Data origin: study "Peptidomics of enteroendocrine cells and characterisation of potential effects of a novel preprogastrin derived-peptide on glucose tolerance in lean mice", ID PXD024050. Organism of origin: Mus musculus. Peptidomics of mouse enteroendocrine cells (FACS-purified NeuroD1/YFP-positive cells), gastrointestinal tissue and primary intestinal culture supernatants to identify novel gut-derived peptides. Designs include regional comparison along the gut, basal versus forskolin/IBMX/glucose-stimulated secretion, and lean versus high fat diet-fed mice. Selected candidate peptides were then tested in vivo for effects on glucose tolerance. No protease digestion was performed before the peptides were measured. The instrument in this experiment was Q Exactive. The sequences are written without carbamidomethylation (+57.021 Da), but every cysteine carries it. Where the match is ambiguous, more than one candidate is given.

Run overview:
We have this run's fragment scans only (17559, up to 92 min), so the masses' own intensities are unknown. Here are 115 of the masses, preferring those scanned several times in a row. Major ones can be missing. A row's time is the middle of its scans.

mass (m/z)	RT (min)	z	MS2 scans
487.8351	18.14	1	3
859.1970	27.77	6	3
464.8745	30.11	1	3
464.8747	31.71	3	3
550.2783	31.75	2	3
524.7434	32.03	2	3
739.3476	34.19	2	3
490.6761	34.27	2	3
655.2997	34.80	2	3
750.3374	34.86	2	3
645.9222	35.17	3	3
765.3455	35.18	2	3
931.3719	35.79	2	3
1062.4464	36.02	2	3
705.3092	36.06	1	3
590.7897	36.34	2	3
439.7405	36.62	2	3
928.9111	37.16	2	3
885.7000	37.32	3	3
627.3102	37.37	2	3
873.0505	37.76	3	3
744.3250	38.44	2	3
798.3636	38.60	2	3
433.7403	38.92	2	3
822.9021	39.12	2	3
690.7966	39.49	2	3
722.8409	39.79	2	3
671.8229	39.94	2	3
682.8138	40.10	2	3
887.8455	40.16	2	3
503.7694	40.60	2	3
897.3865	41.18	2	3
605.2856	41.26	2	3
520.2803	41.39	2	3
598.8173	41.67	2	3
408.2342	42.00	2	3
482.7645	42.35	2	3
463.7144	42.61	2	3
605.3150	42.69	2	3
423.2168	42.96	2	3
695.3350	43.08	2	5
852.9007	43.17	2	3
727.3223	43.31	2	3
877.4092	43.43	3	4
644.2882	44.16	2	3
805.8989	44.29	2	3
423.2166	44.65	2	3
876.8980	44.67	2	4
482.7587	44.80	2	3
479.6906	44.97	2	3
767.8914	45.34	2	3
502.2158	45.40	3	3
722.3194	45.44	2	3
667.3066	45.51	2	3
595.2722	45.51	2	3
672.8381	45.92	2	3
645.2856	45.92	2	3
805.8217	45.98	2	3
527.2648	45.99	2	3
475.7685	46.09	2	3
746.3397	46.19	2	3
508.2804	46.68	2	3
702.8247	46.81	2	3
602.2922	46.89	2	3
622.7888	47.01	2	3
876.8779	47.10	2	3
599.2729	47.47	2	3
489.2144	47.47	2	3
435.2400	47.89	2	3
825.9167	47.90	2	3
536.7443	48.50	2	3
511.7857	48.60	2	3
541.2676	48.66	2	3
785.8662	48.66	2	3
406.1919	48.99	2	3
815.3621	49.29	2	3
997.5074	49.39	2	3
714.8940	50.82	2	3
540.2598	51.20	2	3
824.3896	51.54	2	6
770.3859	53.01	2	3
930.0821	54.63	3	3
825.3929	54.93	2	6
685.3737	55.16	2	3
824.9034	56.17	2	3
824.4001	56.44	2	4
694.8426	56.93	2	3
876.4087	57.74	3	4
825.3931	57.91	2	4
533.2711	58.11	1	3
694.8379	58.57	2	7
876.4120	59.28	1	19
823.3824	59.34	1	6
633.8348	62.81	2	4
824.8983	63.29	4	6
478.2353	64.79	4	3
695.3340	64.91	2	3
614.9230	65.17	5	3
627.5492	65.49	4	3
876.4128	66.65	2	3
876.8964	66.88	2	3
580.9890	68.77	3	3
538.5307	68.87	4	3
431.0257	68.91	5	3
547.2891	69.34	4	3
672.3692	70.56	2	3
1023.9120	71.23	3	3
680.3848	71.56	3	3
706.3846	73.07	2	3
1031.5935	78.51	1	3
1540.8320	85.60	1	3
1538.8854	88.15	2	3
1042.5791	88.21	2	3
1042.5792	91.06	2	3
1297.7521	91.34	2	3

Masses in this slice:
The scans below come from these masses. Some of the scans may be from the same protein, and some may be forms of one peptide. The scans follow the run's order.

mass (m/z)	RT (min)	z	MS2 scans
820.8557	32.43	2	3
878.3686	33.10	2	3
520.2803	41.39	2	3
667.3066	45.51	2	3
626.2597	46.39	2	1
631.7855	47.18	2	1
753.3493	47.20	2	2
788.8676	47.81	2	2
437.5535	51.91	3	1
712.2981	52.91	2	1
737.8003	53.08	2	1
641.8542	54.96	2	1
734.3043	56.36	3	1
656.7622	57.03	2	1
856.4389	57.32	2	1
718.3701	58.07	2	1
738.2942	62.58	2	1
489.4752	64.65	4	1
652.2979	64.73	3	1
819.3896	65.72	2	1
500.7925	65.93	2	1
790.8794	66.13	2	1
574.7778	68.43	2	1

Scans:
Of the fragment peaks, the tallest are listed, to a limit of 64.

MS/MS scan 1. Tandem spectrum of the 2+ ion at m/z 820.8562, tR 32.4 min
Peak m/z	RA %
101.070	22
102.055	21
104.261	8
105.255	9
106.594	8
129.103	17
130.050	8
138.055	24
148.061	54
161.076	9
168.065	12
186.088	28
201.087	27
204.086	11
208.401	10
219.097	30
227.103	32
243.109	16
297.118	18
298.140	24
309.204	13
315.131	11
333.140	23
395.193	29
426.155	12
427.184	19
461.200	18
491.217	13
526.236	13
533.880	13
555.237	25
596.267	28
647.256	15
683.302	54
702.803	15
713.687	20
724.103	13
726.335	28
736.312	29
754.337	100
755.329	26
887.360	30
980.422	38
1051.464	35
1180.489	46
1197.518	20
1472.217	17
Interpreted peaks: Q immonium = 101.070 | E immonium = 102.055 | y1-H2O = 130.050 | y1 = 148.061 | int QG = 186.088 | y2-H2O = 201.087 | y2 = 219.097 | int PE = 227.103 | int QGG = 243.109 | int PAE = 298.140 | y4-H2O = 315.131 | y4 = 333.140 | b4 = 395.193 | int PEAE = 427.184 | y5 = 461.200 | int PEAEQ = 555.237 | b6 = 596.267 | b7 = 683.302 | b8 = 754.337 | b10 = 980.422 | b11 = 1051.464
Top candidate: PPAENSSAPEAEQGGAE
Confidence in the match: 0.99
Protein: Y-box-binding protein 1 (Ybx1, P62960)

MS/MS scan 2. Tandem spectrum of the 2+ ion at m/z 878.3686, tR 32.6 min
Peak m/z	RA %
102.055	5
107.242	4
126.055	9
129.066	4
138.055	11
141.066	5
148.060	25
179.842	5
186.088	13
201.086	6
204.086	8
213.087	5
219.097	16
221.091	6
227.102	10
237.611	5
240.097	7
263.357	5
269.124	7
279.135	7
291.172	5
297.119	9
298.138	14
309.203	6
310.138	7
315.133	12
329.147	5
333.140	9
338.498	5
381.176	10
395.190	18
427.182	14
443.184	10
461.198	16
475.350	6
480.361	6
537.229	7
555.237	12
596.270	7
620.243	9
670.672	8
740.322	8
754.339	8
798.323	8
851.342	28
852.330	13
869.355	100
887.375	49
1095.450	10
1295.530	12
Relative to scan 1, this peptide measures about 115.02 Da heavier. The peaks in common include that scan's y1, y2, y4 and y5. Shifted by that mass: that scan's b7 to 798.323 (b8 here), b8 to 869.355 (b9 here), b10 to 1095.450 (b11 here).
Interpreted peaks: E immonium = 102.055 | int GA = 129.066 | y1 = 148.060 | int QG = 186.088 | y2-H2O = 201.086 | b2 = 213.087 | y2 = 219.097 | int PE = 227.102 | int PAE = 298.138 | b3 = 310.138 | y4-H2O = 315.133 | int AEQ = 329.147 | y4 = 333.140 | b4 = 381.176 | int PPAE = 395.190 | int PEAE = 427.182 | y5-H2O = 443.184 | y5 = 461.198 | int PEAEQ = 555.237 | int PPAENS = 596.270 | b8 = 798.323 | b9-H2O = 851.342 | b9-NH3 = 852.330 | b9 = 869.355 | y9 = 887.375 | b11 = 1095.450 | b13 = 1295.530
Top candidate: DPPAENSSAPEAEQGGAE
Confidence in the match: 0.99
Protein: Y-box-binding protein 1 (Ybx1, P62960)

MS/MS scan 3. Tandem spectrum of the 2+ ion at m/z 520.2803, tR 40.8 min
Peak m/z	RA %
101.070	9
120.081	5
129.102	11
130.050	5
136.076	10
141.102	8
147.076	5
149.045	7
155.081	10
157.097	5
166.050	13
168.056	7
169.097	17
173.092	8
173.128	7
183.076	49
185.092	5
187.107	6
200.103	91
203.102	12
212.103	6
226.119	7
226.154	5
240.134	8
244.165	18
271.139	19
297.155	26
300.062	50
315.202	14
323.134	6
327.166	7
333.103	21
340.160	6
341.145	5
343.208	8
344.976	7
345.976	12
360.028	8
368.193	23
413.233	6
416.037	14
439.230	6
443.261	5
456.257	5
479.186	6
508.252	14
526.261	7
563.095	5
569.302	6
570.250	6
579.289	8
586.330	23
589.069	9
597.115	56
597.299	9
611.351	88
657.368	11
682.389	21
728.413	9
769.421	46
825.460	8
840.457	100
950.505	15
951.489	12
Interpreted peaks: none made
Top candidate: no reliable match

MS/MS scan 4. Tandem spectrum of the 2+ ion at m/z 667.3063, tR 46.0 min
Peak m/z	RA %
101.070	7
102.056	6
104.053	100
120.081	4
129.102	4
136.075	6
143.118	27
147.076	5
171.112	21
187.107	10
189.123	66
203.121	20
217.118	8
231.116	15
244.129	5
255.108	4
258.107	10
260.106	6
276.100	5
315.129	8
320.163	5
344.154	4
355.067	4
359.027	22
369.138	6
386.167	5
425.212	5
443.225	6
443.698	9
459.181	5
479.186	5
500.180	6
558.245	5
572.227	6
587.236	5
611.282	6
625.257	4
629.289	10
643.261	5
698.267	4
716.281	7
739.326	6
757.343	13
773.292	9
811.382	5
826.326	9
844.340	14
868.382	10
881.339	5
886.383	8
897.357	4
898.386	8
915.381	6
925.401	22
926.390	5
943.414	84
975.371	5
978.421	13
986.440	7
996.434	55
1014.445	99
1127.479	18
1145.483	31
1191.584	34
Interpreted peaks: Q immonium = 101.070 | E immonium = 102.056 | M immonium = 104.053 | a2 = 143.118 | b2 = 171.112 | y2 = 189.123 | int MV-CO = 203.121 | int MV = 231.116 | int EQ = 258.107 | int GAM = 260.106 | int GEQ = 315.129 | y3 = 320.163 | int AGEQ = 386.167 | b6-H2O = 425.212 | b6 = 443.225 | b8-H2O = 611.282 | b8 = 629.289 | b9-H2O = 739.326 | b9 = 757.343 | b10-H2O = 868.382 | b10 = 886.383 | b11-H2O = 925.401 | b11-NH3 = 926.390 | b11 = 943.414 | b12-H2O = 996.434 | b12 = 1014.445 | b13-H2O = 1127.479 | b13 = 1145.483
Top candidate: AVGGSAGEQEGAMVA
Confidence in the match: 0.99
Protein: Heterogeneous nuclear ribonucleoprotein D0 (Hnrnpd, Q60668)

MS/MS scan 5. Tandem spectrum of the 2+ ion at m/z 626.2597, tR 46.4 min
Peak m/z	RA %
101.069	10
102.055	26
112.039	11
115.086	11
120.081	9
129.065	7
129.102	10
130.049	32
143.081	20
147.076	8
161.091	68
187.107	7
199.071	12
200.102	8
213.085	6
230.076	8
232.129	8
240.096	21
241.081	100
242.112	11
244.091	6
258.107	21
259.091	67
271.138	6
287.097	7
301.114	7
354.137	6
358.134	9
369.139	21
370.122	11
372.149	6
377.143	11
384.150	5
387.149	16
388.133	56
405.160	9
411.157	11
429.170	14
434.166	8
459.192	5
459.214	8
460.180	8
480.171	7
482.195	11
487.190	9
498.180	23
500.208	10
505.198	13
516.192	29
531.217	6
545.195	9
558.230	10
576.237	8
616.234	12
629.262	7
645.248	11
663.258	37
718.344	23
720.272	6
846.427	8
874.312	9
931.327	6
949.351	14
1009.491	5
Interpreted peaks: a1 = 102.055 | F immonium = 120.081 | int GA = 129.065 | b1 = 130.049 | y2-H2O = 143.081 | y2 = 161.091 | int GAA = 200.102 | int GGD = 230.076 | y3 = 232.129 | int EQ-H2O = 240.096 | b2-H2O = 241.081 | int DGA = 244.091 | int EQ = 258.107 | b2 = 259.091 | int GAAA = 271.138 | int GGDG = 287.097 | int GDGA = 301.114 | int EEQ-H2O = 369.139 | b3-H2O = 370.122 | int FGGD = 377.143 | int EEQ = 387.149 | b3 = 388.133 | b4-H2O = 498.180 | b4 = 516.192 | b5-H2O = 645.248 | b5 = 663.258 | b8-H2O = 874.312 | b9 = 949.351
Top candidate: [Acetyl]-SEEQFGGDGAAAA
Confidence in the match: 0.99
Protein: Heterogeneous nuclear ribonucleoprotein D0 (Hnrnpd, Q60668)

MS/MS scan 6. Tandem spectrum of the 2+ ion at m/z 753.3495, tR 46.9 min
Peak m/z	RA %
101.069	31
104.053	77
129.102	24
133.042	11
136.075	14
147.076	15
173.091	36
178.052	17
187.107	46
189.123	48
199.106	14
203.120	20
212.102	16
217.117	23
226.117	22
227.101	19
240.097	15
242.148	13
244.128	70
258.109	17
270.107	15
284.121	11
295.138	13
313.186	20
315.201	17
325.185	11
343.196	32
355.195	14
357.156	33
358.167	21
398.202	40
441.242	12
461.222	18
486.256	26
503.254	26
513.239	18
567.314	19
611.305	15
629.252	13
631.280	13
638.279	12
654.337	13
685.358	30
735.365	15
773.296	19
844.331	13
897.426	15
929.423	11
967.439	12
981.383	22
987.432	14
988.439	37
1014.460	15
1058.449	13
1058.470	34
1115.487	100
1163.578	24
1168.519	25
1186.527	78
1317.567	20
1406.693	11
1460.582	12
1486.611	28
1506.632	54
Relative to scan 4, this peptide measures about 172.09 Da heavier. The peaks in common include that scan's y2. Shifted by that mass: scan 4's b2 to 343.196 (b4 here), b9 to 929.423 (b11 here), b10 to 1058.470 (b12 here), b11 to 1115.487 (b13 here), b12 to 1186.527 (b14 here).
Interpreted peaks: M immonium = 104.053 | b2 = 173.091 | y2 = 189.123 | b3-H2O = 226.117 | int AGE-H2O = 240.097 | int AAV = 242.148 | b3 = 244.128 | int AGE = 258.109 | a4 = 315.201 | b4-H2O = 325.185 | b4 = 343.196 | b11 = 929.423 | b12 = 1058.470 | b13 = 1115.487 | b14-H2O = 1168.519 | b14 = 1186.527 | b15 = 1317.567
Top candidate: TAAVGGSAGEQEGAMVA
Confidence in the match: 0.99
Protein: Heterogeneous nuclear ribonucleoprotein D0 (Hnrnpd, Q60668)

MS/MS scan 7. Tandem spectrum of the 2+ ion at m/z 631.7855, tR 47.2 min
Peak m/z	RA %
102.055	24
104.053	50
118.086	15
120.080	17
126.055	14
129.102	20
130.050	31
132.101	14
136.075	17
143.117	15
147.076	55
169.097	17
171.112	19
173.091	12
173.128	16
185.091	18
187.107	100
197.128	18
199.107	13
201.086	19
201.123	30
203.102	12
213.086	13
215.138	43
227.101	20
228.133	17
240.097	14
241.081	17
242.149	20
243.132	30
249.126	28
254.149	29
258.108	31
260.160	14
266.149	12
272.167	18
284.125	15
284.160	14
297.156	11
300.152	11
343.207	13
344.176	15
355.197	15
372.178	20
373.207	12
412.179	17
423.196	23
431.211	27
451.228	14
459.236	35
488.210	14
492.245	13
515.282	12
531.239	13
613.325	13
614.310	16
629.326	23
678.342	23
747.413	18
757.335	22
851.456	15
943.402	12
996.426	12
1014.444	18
Compared with scan 4, the neutral mass is about 71.04 Da lighter. Shared peaks include scan 4's b2, b11 and b12. Moved by the same mass: that scan's y2 to 118.086 (y1 here), y3 to 249.126 (y2 here).
Interpreted peaks: E immonium = 102.055 | M immonium = 104.053 | y1 = 118.086 | a2 = 143.117 | b2 = 171.112 | b3 = 228.133 | y2 = 249.126 | b11 = 943.402 | b12-H2O = 996.426 | b12 = 1014.444
Top candidate: AVGGSAGEQEGAMV
Confidence in the match: 0.90
Protein: Heterogeneous nuclear ribonucleoprotein D0 (Hnrnpd, Q60668)

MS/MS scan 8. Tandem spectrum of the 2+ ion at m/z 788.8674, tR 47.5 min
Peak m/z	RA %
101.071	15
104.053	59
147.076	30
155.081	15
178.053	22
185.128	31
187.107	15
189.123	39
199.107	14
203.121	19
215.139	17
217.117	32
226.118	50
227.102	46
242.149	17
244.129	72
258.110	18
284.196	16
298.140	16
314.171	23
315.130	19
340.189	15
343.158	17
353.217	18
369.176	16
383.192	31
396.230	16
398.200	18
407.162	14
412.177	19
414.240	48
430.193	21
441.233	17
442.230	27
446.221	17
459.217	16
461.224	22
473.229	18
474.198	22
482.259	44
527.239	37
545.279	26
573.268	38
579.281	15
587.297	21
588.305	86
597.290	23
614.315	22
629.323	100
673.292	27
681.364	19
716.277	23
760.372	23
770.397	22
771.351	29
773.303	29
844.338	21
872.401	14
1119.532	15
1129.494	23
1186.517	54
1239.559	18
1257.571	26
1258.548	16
Compared with scan 6, the neutral mass is about 71.04 Da heavier. Recurring here: that scan's y2. Moved by the same mass: scan 6's b2 to 244.129 (b3 here), b4 to 414.240 (b5 here), b12 to 1129.494 (b13 here), b13 to 1186.517 (b14 here), b14 to 1257.571 (b15 here).
Interpreted peaks: Q immonium = 101.071 | M immonium = 104.053 | b2-H2O = 155.081 | y2 = 189.123 | b3-H2O = 226.118 | int AAV = 242.149 | b3 = 244.129 | int AGE = 258.110 | int GEQ = 315.130 | b5-H2O = 396.230 | b5 = 414.240 | b8-H2O = 597.290 | b11 = 872.401 | b13 = 1129.494 | b14 = 1186.517 | b15-H2O = 1239.559 | b15 = 1257.571
Top candidate: ATAAVGGSAGEQEGAMVA
Confidence in the match: 0.90
Protein: Heterogeneous nuclear ribonucleoprotein D0 (Hnrnpd, Q60668)

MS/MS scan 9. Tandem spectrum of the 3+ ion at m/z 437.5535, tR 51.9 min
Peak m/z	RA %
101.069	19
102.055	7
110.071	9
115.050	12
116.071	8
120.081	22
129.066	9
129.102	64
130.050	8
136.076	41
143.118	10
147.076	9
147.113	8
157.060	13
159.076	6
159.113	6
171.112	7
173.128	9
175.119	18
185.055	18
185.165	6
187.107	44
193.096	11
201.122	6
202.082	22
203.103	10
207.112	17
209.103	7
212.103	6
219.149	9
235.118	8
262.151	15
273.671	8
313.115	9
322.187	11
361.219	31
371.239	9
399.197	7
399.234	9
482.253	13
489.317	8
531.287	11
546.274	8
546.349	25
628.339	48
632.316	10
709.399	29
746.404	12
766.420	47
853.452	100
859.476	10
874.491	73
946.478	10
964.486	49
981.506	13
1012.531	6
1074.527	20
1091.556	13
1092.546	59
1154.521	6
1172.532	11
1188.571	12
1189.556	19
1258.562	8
Interpreted peaks: Y immonium = 136.076 | int VS-CO = 159.113 | y1 = 175.119 | b2-NH3 = 185.055 | int VS = 187.107 | b2 = 202.082 | y2 = 262.151 | y5++ = 273.671 | b3-NH3 = 313.115 | y3 = 361.219 | y9-H2O++ = 482.253 | y4 = 489.317 | y6 = 709.399 | y7 = 766.420 | y8 = 853.452 | y9-NH3 = 964.486 | y9 = 981.506 | y10-H2O = 1091.556 | y10-NH3 = 1092.546
Top candidate: SNQQSGYGKVSR
Confidence in the match: 0.99
Protein: Heterogeneous nuclear ribonucleoprotein D0 (Hnrnpd, Q60668)

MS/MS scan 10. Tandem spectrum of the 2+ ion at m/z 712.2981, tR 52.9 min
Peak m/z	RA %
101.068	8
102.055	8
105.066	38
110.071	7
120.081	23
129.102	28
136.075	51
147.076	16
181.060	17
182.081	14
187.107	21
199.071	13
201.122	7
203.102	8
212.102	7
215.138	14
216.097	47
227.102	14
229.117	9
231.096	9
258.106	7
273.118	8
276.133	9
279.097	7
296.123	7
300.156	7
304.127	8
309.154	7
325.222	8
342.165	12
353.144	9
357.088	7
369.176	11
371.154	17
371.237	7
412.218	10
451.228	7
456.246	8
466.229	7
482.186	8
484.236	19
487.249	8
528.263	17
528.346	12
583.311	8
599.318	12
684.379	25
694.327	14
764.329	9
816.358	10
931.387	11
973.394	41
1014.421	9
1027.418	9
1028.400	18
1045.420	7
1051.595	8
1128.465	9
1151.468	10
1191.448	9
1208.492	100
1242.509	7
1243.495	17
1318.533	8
Interpreted peaks: Y immonium = 136.075 | y1 = 182.081 | b2-NH3 = 199.071 | b2 = 216.097 | b3 = 273.118 | y2-NH3 = 279.097 | y2 = 296.123 | y3 = 353.144 | b7 = 764.329 | y7 = 816.358 | y8 = 931.387 | b9 = 1014.421 | b11 = 1128.465 | y10 = 1151.468 | y11 = 1208.492 | b12 = 1242.509 | y12-H2O = 1318.533
Top candidate: SQGGYDRYSGGNY
Confidence in the match: 0.99
Protein: RNA-binding protein 3 (Rbm3, O89086)

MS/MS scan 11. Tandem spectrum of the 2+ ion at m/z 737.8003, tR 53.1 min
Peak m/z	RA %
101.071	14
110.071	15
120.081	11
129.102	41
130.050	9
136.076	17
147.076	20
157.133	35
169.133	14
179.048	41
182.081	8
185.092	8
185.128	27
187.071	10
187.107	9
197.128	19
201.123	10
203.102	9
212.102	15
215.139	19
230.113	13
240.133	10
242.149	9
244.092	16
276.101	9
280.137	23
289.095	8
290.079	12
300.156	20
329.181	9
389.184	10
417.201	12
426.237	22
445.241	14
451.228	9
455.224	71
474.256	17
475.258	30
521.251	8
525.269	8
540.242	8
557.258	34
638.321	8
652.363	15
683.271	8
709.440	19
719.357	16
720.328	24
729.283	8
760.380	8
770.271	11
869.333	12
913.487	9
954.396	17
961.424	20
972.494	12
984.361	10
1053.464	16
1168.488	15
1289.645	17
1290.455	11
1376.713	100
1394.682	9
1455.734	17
Interpreted peaks: Q immonium = 101.071 | H immonium = 110.071 | a2 = 157.133 | y1 = 179.048 | b2 = 185.128 | y2-H2O = 289.095 | y2-NH3 = 290.079 | b3 = 300.156 | p-NH3++ = 729.283 | b9 = 954.396 | b10 = 1053.464 | b11 = 1168.488
Top candidate: LADADMEHAVDQC
Confidence in the match: 0.99
Protein: Aldehyde dehydrogenase X, mitochondrial (Aldh1b1, Q9CZS1)

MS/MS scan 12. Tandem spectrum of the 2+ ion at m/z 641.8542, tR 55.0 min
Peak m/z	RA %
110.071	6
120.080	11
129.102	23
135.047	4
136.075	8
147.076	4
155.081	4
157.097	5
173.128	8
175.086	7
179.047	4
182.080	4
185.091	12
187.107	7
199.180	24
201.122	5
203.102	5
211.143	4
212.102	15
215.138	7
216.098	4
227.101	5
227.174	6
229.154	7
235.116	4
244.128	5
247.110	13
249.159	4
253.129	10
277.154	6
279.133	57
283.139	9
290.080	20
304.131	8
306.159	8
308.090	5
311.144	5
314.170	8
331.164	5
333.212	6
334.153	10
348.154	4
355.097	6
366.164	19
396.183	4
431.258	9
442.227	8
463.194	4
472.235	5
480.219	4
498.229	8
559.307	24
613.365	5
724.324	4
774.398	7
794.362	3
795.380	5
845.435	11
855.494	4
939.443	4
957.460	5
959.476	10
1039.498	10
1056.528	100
Interpreted peaks: a2 = 199.180 | b2 = 227.174 | y2-NH3 = 229.154 | int PNA = 283.139 | y3 = 333.212 | int PESK = 442.227 | int PNASQ = 498.229 | y5 = 559.307 | y7 = 774.398 | y8 = 845.435 | y9 = 959.476 | y10-NH3 = 1039.498 | y10 = 1056.528
Top candidate: LIPNASQPESKV
Confidence in the match: 0.99
Protein: 14-3-3 protein zeta/delta (Ywhaz, P63101)

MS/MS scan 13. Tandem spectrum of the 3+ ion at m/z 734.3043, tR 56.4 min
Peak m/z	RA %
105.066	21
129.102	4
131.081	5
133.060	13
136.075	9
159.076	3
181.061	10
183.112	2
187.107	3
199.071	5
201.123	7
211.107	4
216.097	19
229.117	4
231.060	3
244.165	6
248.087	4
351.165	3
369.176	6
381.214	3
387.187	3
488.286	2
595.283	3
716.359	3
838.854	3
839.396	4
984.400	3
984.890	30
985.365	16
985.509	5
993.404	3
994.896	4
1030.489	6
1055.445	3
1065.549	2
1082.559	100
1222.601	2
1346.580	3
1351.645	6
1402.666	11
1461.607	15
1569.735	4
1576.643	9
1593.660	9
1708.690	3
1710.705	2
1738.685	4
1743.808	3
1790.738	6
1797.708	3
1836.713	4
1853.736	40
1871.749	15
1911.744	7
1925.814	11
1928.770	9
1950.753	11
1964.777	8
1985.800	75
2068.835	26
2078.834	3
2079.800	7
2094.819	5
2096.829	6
Against scan 10, the neutral mass is about 777.31 Da heavier. Recurring here: that scan's b2. Moved by the same mass: scan 10's y7 to 1593.660 (y13 here), y8 to 1708.690 (y14 here), y10 to 1928.770 (y16 here), y11 to 1985.800 (y17 here).
Interpreted peaks: y1 = 133.060 | Y immonium = 136.075 | b2-NH3 = 199.071 | b2 = 216.097 | y2-NH3 = 231.060 | y2 = 248.087 | b15++ = 838.854 | y17-H2O++ = 984.400 | y17-NH3++ = 984.890 | y17++ = 993.404 | y13-NH3 = 1576.643 | y13 = 1593.660 | y14 = 1708.690 | b16 = 1790.738 | y15-H2O = 1853.736 | y15 = 1871.749 | y16-NH3 = 1911.744 | y16 = 1928.770 | y17 = 1985.800 | b18 = 2068.835 | y18-NH3 = 2096.829
Top candidate: SQGGYDRYSGGNYRDNYDN
Confidence in the match: 0.99
Protein: RNA-binding protein 3 (Rbm3, O89086)
Probable second peptide in the scan: EVGTPPTGNQPFPK/2 at m/z 734.88, with b2 = 229.117 | y2 = 244.165 | b4 = 387.187 | y4 = 488.286 | y9 = 985.509 | y10 = 1082.559

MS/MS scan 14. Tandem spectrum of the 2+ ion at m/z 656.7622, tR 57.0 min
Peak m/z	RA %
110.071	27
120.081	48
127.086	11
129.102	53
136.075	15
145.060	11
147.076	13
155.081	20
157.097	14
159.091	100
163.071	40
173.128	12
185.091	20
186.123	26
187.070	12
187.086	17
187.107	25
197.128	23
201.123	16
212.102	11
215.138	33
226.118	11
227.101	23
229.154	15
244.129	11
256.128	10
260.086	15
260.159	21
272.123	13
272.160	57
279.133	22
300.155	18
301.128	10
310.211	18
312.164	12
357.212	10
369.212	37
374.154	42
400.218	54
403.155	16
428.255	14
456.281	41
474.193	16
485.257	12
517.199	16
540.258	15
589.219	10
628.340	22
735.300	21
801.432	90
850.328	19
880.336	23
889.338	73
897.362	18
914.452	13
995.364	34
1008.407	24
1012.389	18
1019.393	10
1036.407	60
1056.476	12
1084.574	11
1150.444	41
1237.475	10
Interpreted peaks: F immonium = 120.081 | y2-H2O = 145.060 | W immonium = 159.091 | y2 = 163.071 | y3-NH3 = 260.086 | b3 = 301.128 | int DSRD = 474.193 | y8-NH3 = 880.336 | b8 = 889.338 | y8 = 897.362 | y9-NH3 = 995.364 | a9 = 1008.407 | y9 = 1012.389 | b9-NH3 = 1019.393 | b9 = 1036.407 | b10 = 1150.444 | b11 = 1237.475
Top candidate: GGWDSRDDFNSG
Confidence in the match: 0.99
Protein: Eukaryotic translation initiation factor 4H (Eif4h, Q9WUK2)

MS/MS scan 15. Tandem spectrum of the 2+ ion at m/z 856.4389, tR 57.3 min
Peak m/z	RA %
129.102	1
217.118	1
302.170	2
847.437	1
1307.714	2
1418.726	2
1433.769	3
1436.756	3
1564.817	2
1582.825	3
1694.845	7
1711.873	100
Interpreted peaks: p-H2O++ = 847.437 | b12 = 1307.714 | b13-H2O = 1418.726 | b13 = 1436.756 | b14 = 1564.817 | p = 1711.873
Top candidate: GGARPREEVVQKEQE
Confidence in the match: 0.60
Protein: Eukaryotic translation initiation factor 4H (Eif4h, Q9WUK2), if the peptide is right

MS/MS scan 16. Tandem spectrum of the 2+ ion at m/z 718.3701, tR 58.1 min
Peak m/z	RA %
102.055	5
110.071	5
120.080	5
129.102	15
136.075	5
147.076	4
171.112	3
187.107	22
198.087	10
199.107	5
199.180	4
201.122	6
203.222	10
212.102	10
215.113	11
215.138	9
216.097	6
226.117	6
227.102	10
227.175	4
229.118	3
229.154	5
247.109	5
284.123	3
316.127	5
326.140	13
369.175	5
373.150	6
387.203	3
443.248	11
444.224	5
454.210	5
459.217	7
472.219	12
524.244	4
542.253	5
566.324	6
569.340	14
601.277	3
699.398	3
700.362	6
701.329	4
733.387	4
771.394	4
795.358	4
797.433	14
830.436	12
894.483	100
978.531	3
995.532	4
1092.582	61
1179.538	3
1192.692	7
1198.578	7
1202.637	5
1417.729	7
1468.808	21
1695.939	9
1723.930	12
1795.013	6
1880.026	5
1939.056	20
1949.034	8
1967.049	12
Interpreted peaks: b3-H2O = 198.087 | y2 = 215.138 | b3 = 216.097 | b4-H2O = 326.140 | b6-H2O = 524.244 | b6 = 542.253 | y5 = 569.340 | y7 = 797.433 | y8 = 894.483 | y9 = 995.532 | y10 = 1092.582 | y11-H2O = 1202.637
Top candidate: GGTQPTPPMPTRPV
Confidence in the match: 0.99
Protein: Plakophilin-3 (Pkp3, Q9QY23)

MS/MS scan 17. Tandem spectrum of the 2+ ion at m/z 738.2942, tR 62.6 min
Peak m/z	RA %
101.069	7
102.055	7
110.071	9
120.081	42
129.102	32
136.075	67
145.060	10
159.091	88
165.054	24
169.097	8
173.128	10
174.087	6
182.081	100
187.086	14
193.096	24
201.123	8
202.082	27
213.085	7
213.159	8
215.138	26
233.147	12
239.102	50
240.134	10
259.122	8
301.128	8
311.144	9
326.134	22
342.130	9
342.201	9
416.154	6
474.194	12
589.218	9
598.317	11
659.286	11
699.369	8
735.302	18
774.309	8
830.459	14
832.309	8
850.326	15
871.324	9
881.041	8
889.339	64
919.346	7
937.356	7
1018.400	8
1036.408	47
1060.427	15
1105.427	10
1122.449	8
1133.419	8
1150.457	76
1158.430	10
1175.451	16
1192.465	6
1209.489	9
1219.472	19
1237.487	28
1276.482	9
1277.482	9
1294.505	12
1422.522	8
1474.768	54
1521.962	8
Against scan 14, this peptide measures about 163.06 Da heavier. Recurring here: scan 14's b3, b8, b9, b10 and b11. Moved by the same mass: scan 14's y2 to 326.134 (y3 here), y8 to 1060.427 (y9 here), y9 to 1175.451 (y10 here).
Interpreted peaks: F immonium = 120.081 | Y immonium = 136.075 | int SG = 145.060 | W immonium = 159.091 | int NS-CO = 174.087 | y1 = 182.081 | int NS = 202.082 | y2 = 239.102 | b3 = 301.128 | y3 = 326.134 | b4 = 416.154 | int DSRD = 474.194 | b6 = 659.286 | b7 = 774.309 | b8-H2O = 871.324 | b8 = 889.339 | b9-H2O = 1018.400 | b9 = 1036.408 | y9 = 1060.427 | a10 = 1122.449 | b10-NH3 = 1133.419 | b10 = 1150.457 | y10-NH3 = 1158.430 | y10 = 1175.451 | a11 = 1209.489 | b11-H2O = 1219.472 | b11 = 1237.487 | b12-H2O = 1276.482 | b12-NH3 = 1277.482 | b12 = 1294.505
Top candidate: GGWDSRDDFNSGY
Confidence in the match: 0.99
Protein: Eukaryotic translation initiation factor 4H (Eif4h, Q9WUK2)

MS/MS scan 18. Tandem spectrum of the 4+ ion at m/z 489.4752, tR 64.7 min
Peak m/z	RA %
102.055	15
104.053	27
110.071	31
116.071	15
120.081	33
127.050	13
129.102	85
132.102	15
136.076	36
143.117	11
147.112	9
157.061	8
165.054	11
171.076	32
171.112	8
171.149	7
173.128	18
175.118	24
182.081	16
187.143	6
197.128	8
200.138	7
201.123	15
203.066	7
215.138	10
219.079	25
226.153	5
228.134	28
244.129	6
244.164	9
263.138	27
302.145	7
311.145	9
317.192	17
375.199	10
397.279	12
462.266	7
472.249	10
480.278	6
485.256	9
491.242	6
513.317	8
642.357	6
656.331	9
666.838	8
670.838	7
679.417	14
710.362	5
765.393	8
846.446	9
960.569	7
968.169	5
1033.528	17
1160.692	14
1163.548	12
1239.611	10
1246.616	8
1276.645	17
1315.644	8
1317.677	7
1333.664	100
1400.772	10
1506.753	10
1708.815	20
Interpreted peaks: E immonium = 102.055 | M immonium = 104.053 | H immonium = 110.071 | y1 = 132.102 | a2 = 219.079 | y12++ = 710.362 | y13 = 1506.753 | y15 = 1708.815
Top candidate: DMSDSGKLESLQHHEEL
Confidence in the match: 0.90
Protein: ATP-dependent 6-phosphofructokinase, platelet type (Pfkp, Q9WUA3)

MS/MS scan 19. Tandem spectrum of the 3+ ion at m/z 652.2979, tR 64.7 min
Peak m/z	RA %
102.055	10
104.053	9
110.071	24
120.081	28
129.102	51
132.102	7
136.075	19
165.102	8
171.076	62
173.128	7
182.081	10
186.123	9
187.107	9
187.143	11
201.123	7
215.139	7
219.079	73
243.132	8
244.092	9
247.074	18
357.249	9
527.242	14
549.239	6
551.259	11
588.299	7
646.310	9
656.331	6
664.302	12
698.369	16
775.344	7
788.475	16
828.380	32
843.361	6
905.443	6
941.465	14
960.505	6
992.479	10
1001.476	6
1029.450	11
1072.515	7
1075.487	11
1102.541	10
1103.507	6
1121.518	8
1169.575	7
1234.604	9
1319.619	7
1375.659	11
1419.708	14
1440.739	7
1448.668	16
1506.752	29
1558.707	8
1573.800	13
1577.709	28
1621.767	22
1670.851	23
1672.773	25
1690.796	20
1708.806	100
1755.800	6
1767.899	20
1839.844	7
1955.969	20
The same neutral mass as scan 18, in a different charge state and at about the same time. Shared peaks include scan 18's y1, y13 and y15.
Interpreted peaks: E immonium = 102.055 | M immonium = 104.053 | H immonium = 110.071 | y1 = 132.102 | a2 = 219.079 | y2-H2O = 243.132 | b2 = 247.074 | y4 = 527.242 | y5 = 664.302 | y7 = 905.443 | y8 = 992.479 | y9-H2O = 1103.507 | y9 = 1121.518 | y10 = 1234.604 | y12 = 1419.708 | y13 = 1506.752 | y14 = 1621.767 | y15-H2O = 1690.796 | y15 = 1708.806 | y16 = 1839.844
Top candidate: DMSDSGKLESLQHHEEL
Confidence in the match: 0.99
Protein: ATP-dependent 6-phosphofructokinase, platelet type (Pfkp, Q9WUA3)
Probable second peptide in the scan: GMPPPLRGGPGGPGGPGGPMGR/3 at m/z 652.66, with b10 = 960.505 | y18 = 1573.800 | y19 = 1670.851 | y20 = 1767.899

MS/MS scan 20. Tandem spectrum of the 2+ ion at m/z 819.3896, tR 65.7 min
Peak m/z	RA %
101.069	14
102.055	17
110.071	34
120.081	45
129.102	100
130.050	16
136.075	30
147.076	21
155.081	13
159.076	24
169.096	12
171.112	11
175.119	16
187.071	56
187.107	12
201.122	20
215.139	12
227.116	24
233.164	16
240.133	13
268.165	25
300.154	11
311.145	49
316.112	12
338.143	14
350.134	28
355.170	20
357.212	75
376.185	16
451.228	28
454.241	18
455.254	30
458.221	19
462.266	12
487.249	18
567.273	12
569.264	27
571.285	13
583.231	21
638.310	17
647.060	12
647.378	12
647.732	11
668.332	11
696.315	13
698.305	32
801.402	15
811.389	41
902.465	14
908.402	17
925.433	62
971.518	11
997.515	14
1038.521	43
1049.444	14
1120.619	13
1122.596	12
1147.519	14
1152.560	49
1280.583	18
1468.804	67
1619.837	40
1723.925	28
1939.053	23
Interpreted peaks: Q immonium = 101.069 | E immonium = 102.055 | H immonium = 110.071 | a2 = 159.076 | b2 = 187.071 | y2 = 227.116 | int EGL = 300.154 | b3 = 316.112 | y3-NH3 = 338.143 | y3 = 355.170 | y4 = 454.241 | y5 = 569.264 | b6-NH3 = 583.231 | b7-NH3 = 696.315 | y6 = 698.305 | y7 = 811.389 | y8-NH3 = 908.402 | y8 = 925.433 | y9 = 1038.521 | y10 = 1152.560
Top candidate: GEEGLNLNLEDVQAH
Confidence in the match: 0.99
Protein: 60 kDa heat shock protein, mitochondrial (Hspd1, P63038)

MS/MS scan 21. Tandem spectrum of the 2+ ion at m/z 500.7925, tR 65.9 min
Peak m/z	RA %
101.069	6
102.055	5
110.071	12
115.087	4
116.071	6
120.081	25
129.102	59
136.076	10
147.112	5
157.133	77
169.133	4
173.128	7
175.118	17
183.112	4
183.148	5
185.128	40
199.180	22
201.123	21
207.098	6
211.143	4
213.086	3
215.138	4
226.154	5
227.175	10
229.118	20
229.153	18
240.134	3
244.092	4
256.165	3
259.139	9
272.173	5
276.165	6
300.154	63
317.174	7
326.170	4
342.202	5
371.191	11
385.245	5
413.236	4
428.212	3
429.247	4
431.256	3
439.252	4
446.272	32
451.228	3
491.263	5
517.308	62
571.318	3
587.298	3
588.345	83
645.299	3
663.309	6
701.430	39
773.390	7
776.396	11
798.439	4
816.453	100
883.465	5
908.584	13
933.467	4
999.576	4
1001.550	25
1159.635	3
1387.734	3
Interpreted peaks: a2 = 157.133 | y1 = 175.118 | b2 = 185.128 | int LD-CO = 201.123 | int IT = 215.138 | int LD = 229.118 | int LAA = 256.165 | y2-NH3 = 259.139 | y2 = 276.165 | b3 = 300.154 | int LDL = 342.202 | int DLAA = 371.191 | a4 = 385.245 | b4 = 413.236 | y4-NH3 = 429.247 | y4 = 446.272 | y5 = 517.308 | y6-NH3 = 571.318 | y6 = 588.345 | y7 = 701.430 | y8-H2O = 798.439 | y8 = 816.453
Top candidate: ALDLAAGITR
Confidence in the match: 0.99
Protein: Receptor expression-enhancing protein 6 (Reep6, Q9JM62)

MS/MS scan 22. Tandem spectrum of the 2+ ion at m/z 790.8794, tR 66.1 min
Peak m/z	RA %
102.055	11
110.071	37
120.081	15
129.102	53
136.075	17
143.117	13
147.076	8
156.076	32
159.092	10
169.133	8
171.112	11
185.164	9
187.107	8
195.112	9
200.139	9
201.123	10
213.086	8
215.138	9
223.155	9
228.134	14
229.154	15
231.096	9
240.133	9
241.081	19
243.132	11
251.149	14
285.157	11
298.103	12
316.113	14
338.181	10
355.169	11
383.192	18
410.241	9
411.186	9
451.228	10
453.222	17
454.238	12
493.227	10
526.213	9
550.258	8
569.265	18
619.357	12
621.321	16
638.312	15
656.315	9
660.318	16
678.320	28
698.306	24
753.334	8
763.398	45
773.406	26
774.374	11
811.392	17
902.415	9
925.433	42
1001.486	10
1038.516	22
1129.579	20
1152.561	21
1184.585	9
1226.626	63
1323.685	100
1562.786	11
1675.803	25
Compared with scan 20, the neutral mass is about 57.02 Da lighter. The peaks in common include that scan's y3, y4, y5, y6, y7, y8, y9 and y10.
Interpreted peaks: a1 = 102.055 | H immonium = 110.071 | y1 = 156.076 | a2 = 231.096 | b2-H2O = 241.081 | int GLN = 285.157 | b3-H2O = 298.103 | b3 = 316.113 | y3 = 355.169 | b4-H2O = 411.186 | y4 = 454.238 | b5-NH3 = 526.213 | y5 = 569.265 | b6-H2O = 638.312 | b6 = 656.315 | y6 = 698.306 | b7-NH3 = 753.334 | y7 = 811.392 | y8 = 925.433 | y9 = 1038.516 | y10 = 1152.561
Top candidate: EEGLNLNLEDVQAH
Confidence in the match: 0.99
Protein: 60 kDa heat shock protein, mitochondrial (Hspd1, P63038)

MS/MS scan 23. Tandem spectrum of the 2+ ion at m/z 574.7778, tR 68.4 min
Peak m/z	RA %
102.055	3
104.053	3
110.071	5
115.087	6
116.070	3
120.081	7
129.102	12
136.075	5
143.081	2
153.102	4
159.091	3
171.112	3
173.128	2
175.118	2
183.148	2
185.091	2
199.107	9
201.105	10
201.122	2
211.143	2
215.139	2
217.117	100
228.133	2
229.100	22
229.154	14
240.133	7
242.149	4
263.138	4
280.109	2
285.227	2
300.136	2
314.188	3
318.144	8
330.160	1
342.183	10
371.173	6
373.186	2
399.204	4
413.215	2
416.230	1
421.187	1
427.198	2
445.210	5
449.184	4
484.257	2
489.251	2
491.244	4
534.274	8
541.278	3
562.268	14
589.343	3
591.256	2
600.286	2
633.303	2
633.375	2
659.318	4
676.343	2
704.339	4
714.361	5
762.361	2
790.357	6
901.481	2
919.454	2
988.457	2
Interpreted peaks: y1-H2O = 102.055 | M immonium = 104.053 | a2 = 115.087 | Y immonium = 136.075 | b2 = 143.081 | int IG = 171.112 | y2-H2O = 199.107 | int PM-CO = 201.105 | y2 = 217.117 | int PM = 229.100 | b3 = 240.133 | int APM = 300.136 | int GYP = 318.144 | int PMI = 342.183 | b4 = 371.173 | int PMIG = 399.204 | y4-H2O = 427.198 | y4 = 445.210 | int GYPM = 449.184 | b5 = 484.257 | b6 = 541.278 | int PMIGY = 562.268 | int PMIGYP = 659.318 | a7 = 676.343 | b7 = 704.339 | y9-H2O = 988.457
Top candidate: AAPMIGYPMPT
Confidence in the match: 0.98
Protein: Probable ATP-dependent RNA helicase DDX5 (Ddx5, Q61656)

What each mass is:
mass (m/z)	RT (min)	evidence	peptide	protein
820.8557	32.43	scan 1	PPAENSSAPEAEQGGAE	Ybx1
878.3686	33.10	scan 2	DPPAENSSAPEAEQGGAE	Ybx1
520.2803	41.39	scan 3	unknown	-
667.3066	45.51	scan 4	AVGGSAGEQEGAMVA	Hnrnpd
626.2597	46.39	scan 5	[Acetyl]-SEEQFGGDGAAAA	Hnrnpd
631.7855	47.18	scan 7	AVGGSAGEQEGAMV	Hnrnpd
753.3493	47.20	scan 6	TAAVGGSAGEQEGAMVA	Hnrnpd
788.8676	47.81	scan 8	ATAAVGGSAGEQEGAMVA	Hnrnpd
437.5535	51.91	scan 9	SNQQSGYGKVSR	Hnrnpd
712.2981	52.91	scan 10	SQGGYDRYSGGNY	Rbm3
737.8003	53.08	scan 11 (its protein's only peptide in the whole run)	LADADMEHAVDQC	Aldh1b1 (rests on one peptide)
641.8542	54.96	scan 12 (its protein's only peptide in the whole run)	LIPNASQPESKV	Ywhaz (rests on one peptide)
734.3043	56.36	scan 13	SQGGYDRYSGGNYRDNYDN	Rbm3
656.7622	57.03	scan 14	GGWDSRDDFNSG	Eif4h
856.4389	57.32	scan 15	GGARPREEVVQKEQE (uncertain)	Eif4h, if the peptide is right
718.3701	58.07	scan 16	GGTQPTPPMPTRPV	Pkp3
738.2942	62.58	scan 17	GGWDSRDDFNSGY	Eif4h
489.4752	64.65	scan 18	DMSDSGKLESLQHHEEL	Pfkp
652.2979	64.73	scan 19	DMSDSGKLESLQHHEEL	Pfkp
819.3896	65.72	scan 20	GEEGLNLNLEDVQAH	Hspd1
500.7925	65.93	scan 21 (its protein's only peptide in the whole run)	ALDLAAGITR	Reep6 (rests on one peptide)
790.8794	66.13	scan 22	EEGLNLNLEDVQAH	Hspd1
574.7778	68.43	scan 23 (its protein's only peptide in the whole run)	AAPMIGYPMPT	Ddx5 (rests on one peptide)

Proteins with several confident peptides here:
- Scans 1 and 2: 2 peptides of Y-box-binding protein 1 (Ybx1, P62960). These scans cover residues 305-322 of its 322 residues.
- Scans 4, 5, 6, 7, 8 and 9: 6 peptides of Heterogeneous nuclear ribonucleoprotein D0 (Hnrnpd, Q60668). These scans cover residues 2-32 and 333-344 of its 355 residues.
- Scans 10 and 13: 2 peptides of RNA-binding protein 3 (Rbm3, O89086). These scans cover residues 135-153 of its 153 residues.
- Scans 14 and 17: 2 peptides of Eukaryotic translation initiation factor 4H (Eif4h, Q9WUK2). These scans cover residues 146-158 of its 248 residues. Scan 15 may belong here too.
- Scans 20 and 22: 2 peptides of 60 kDa heat shock protein, mitochondrial (Hspd1, P63038). These scans cover residues 326-340 of its 573 residues.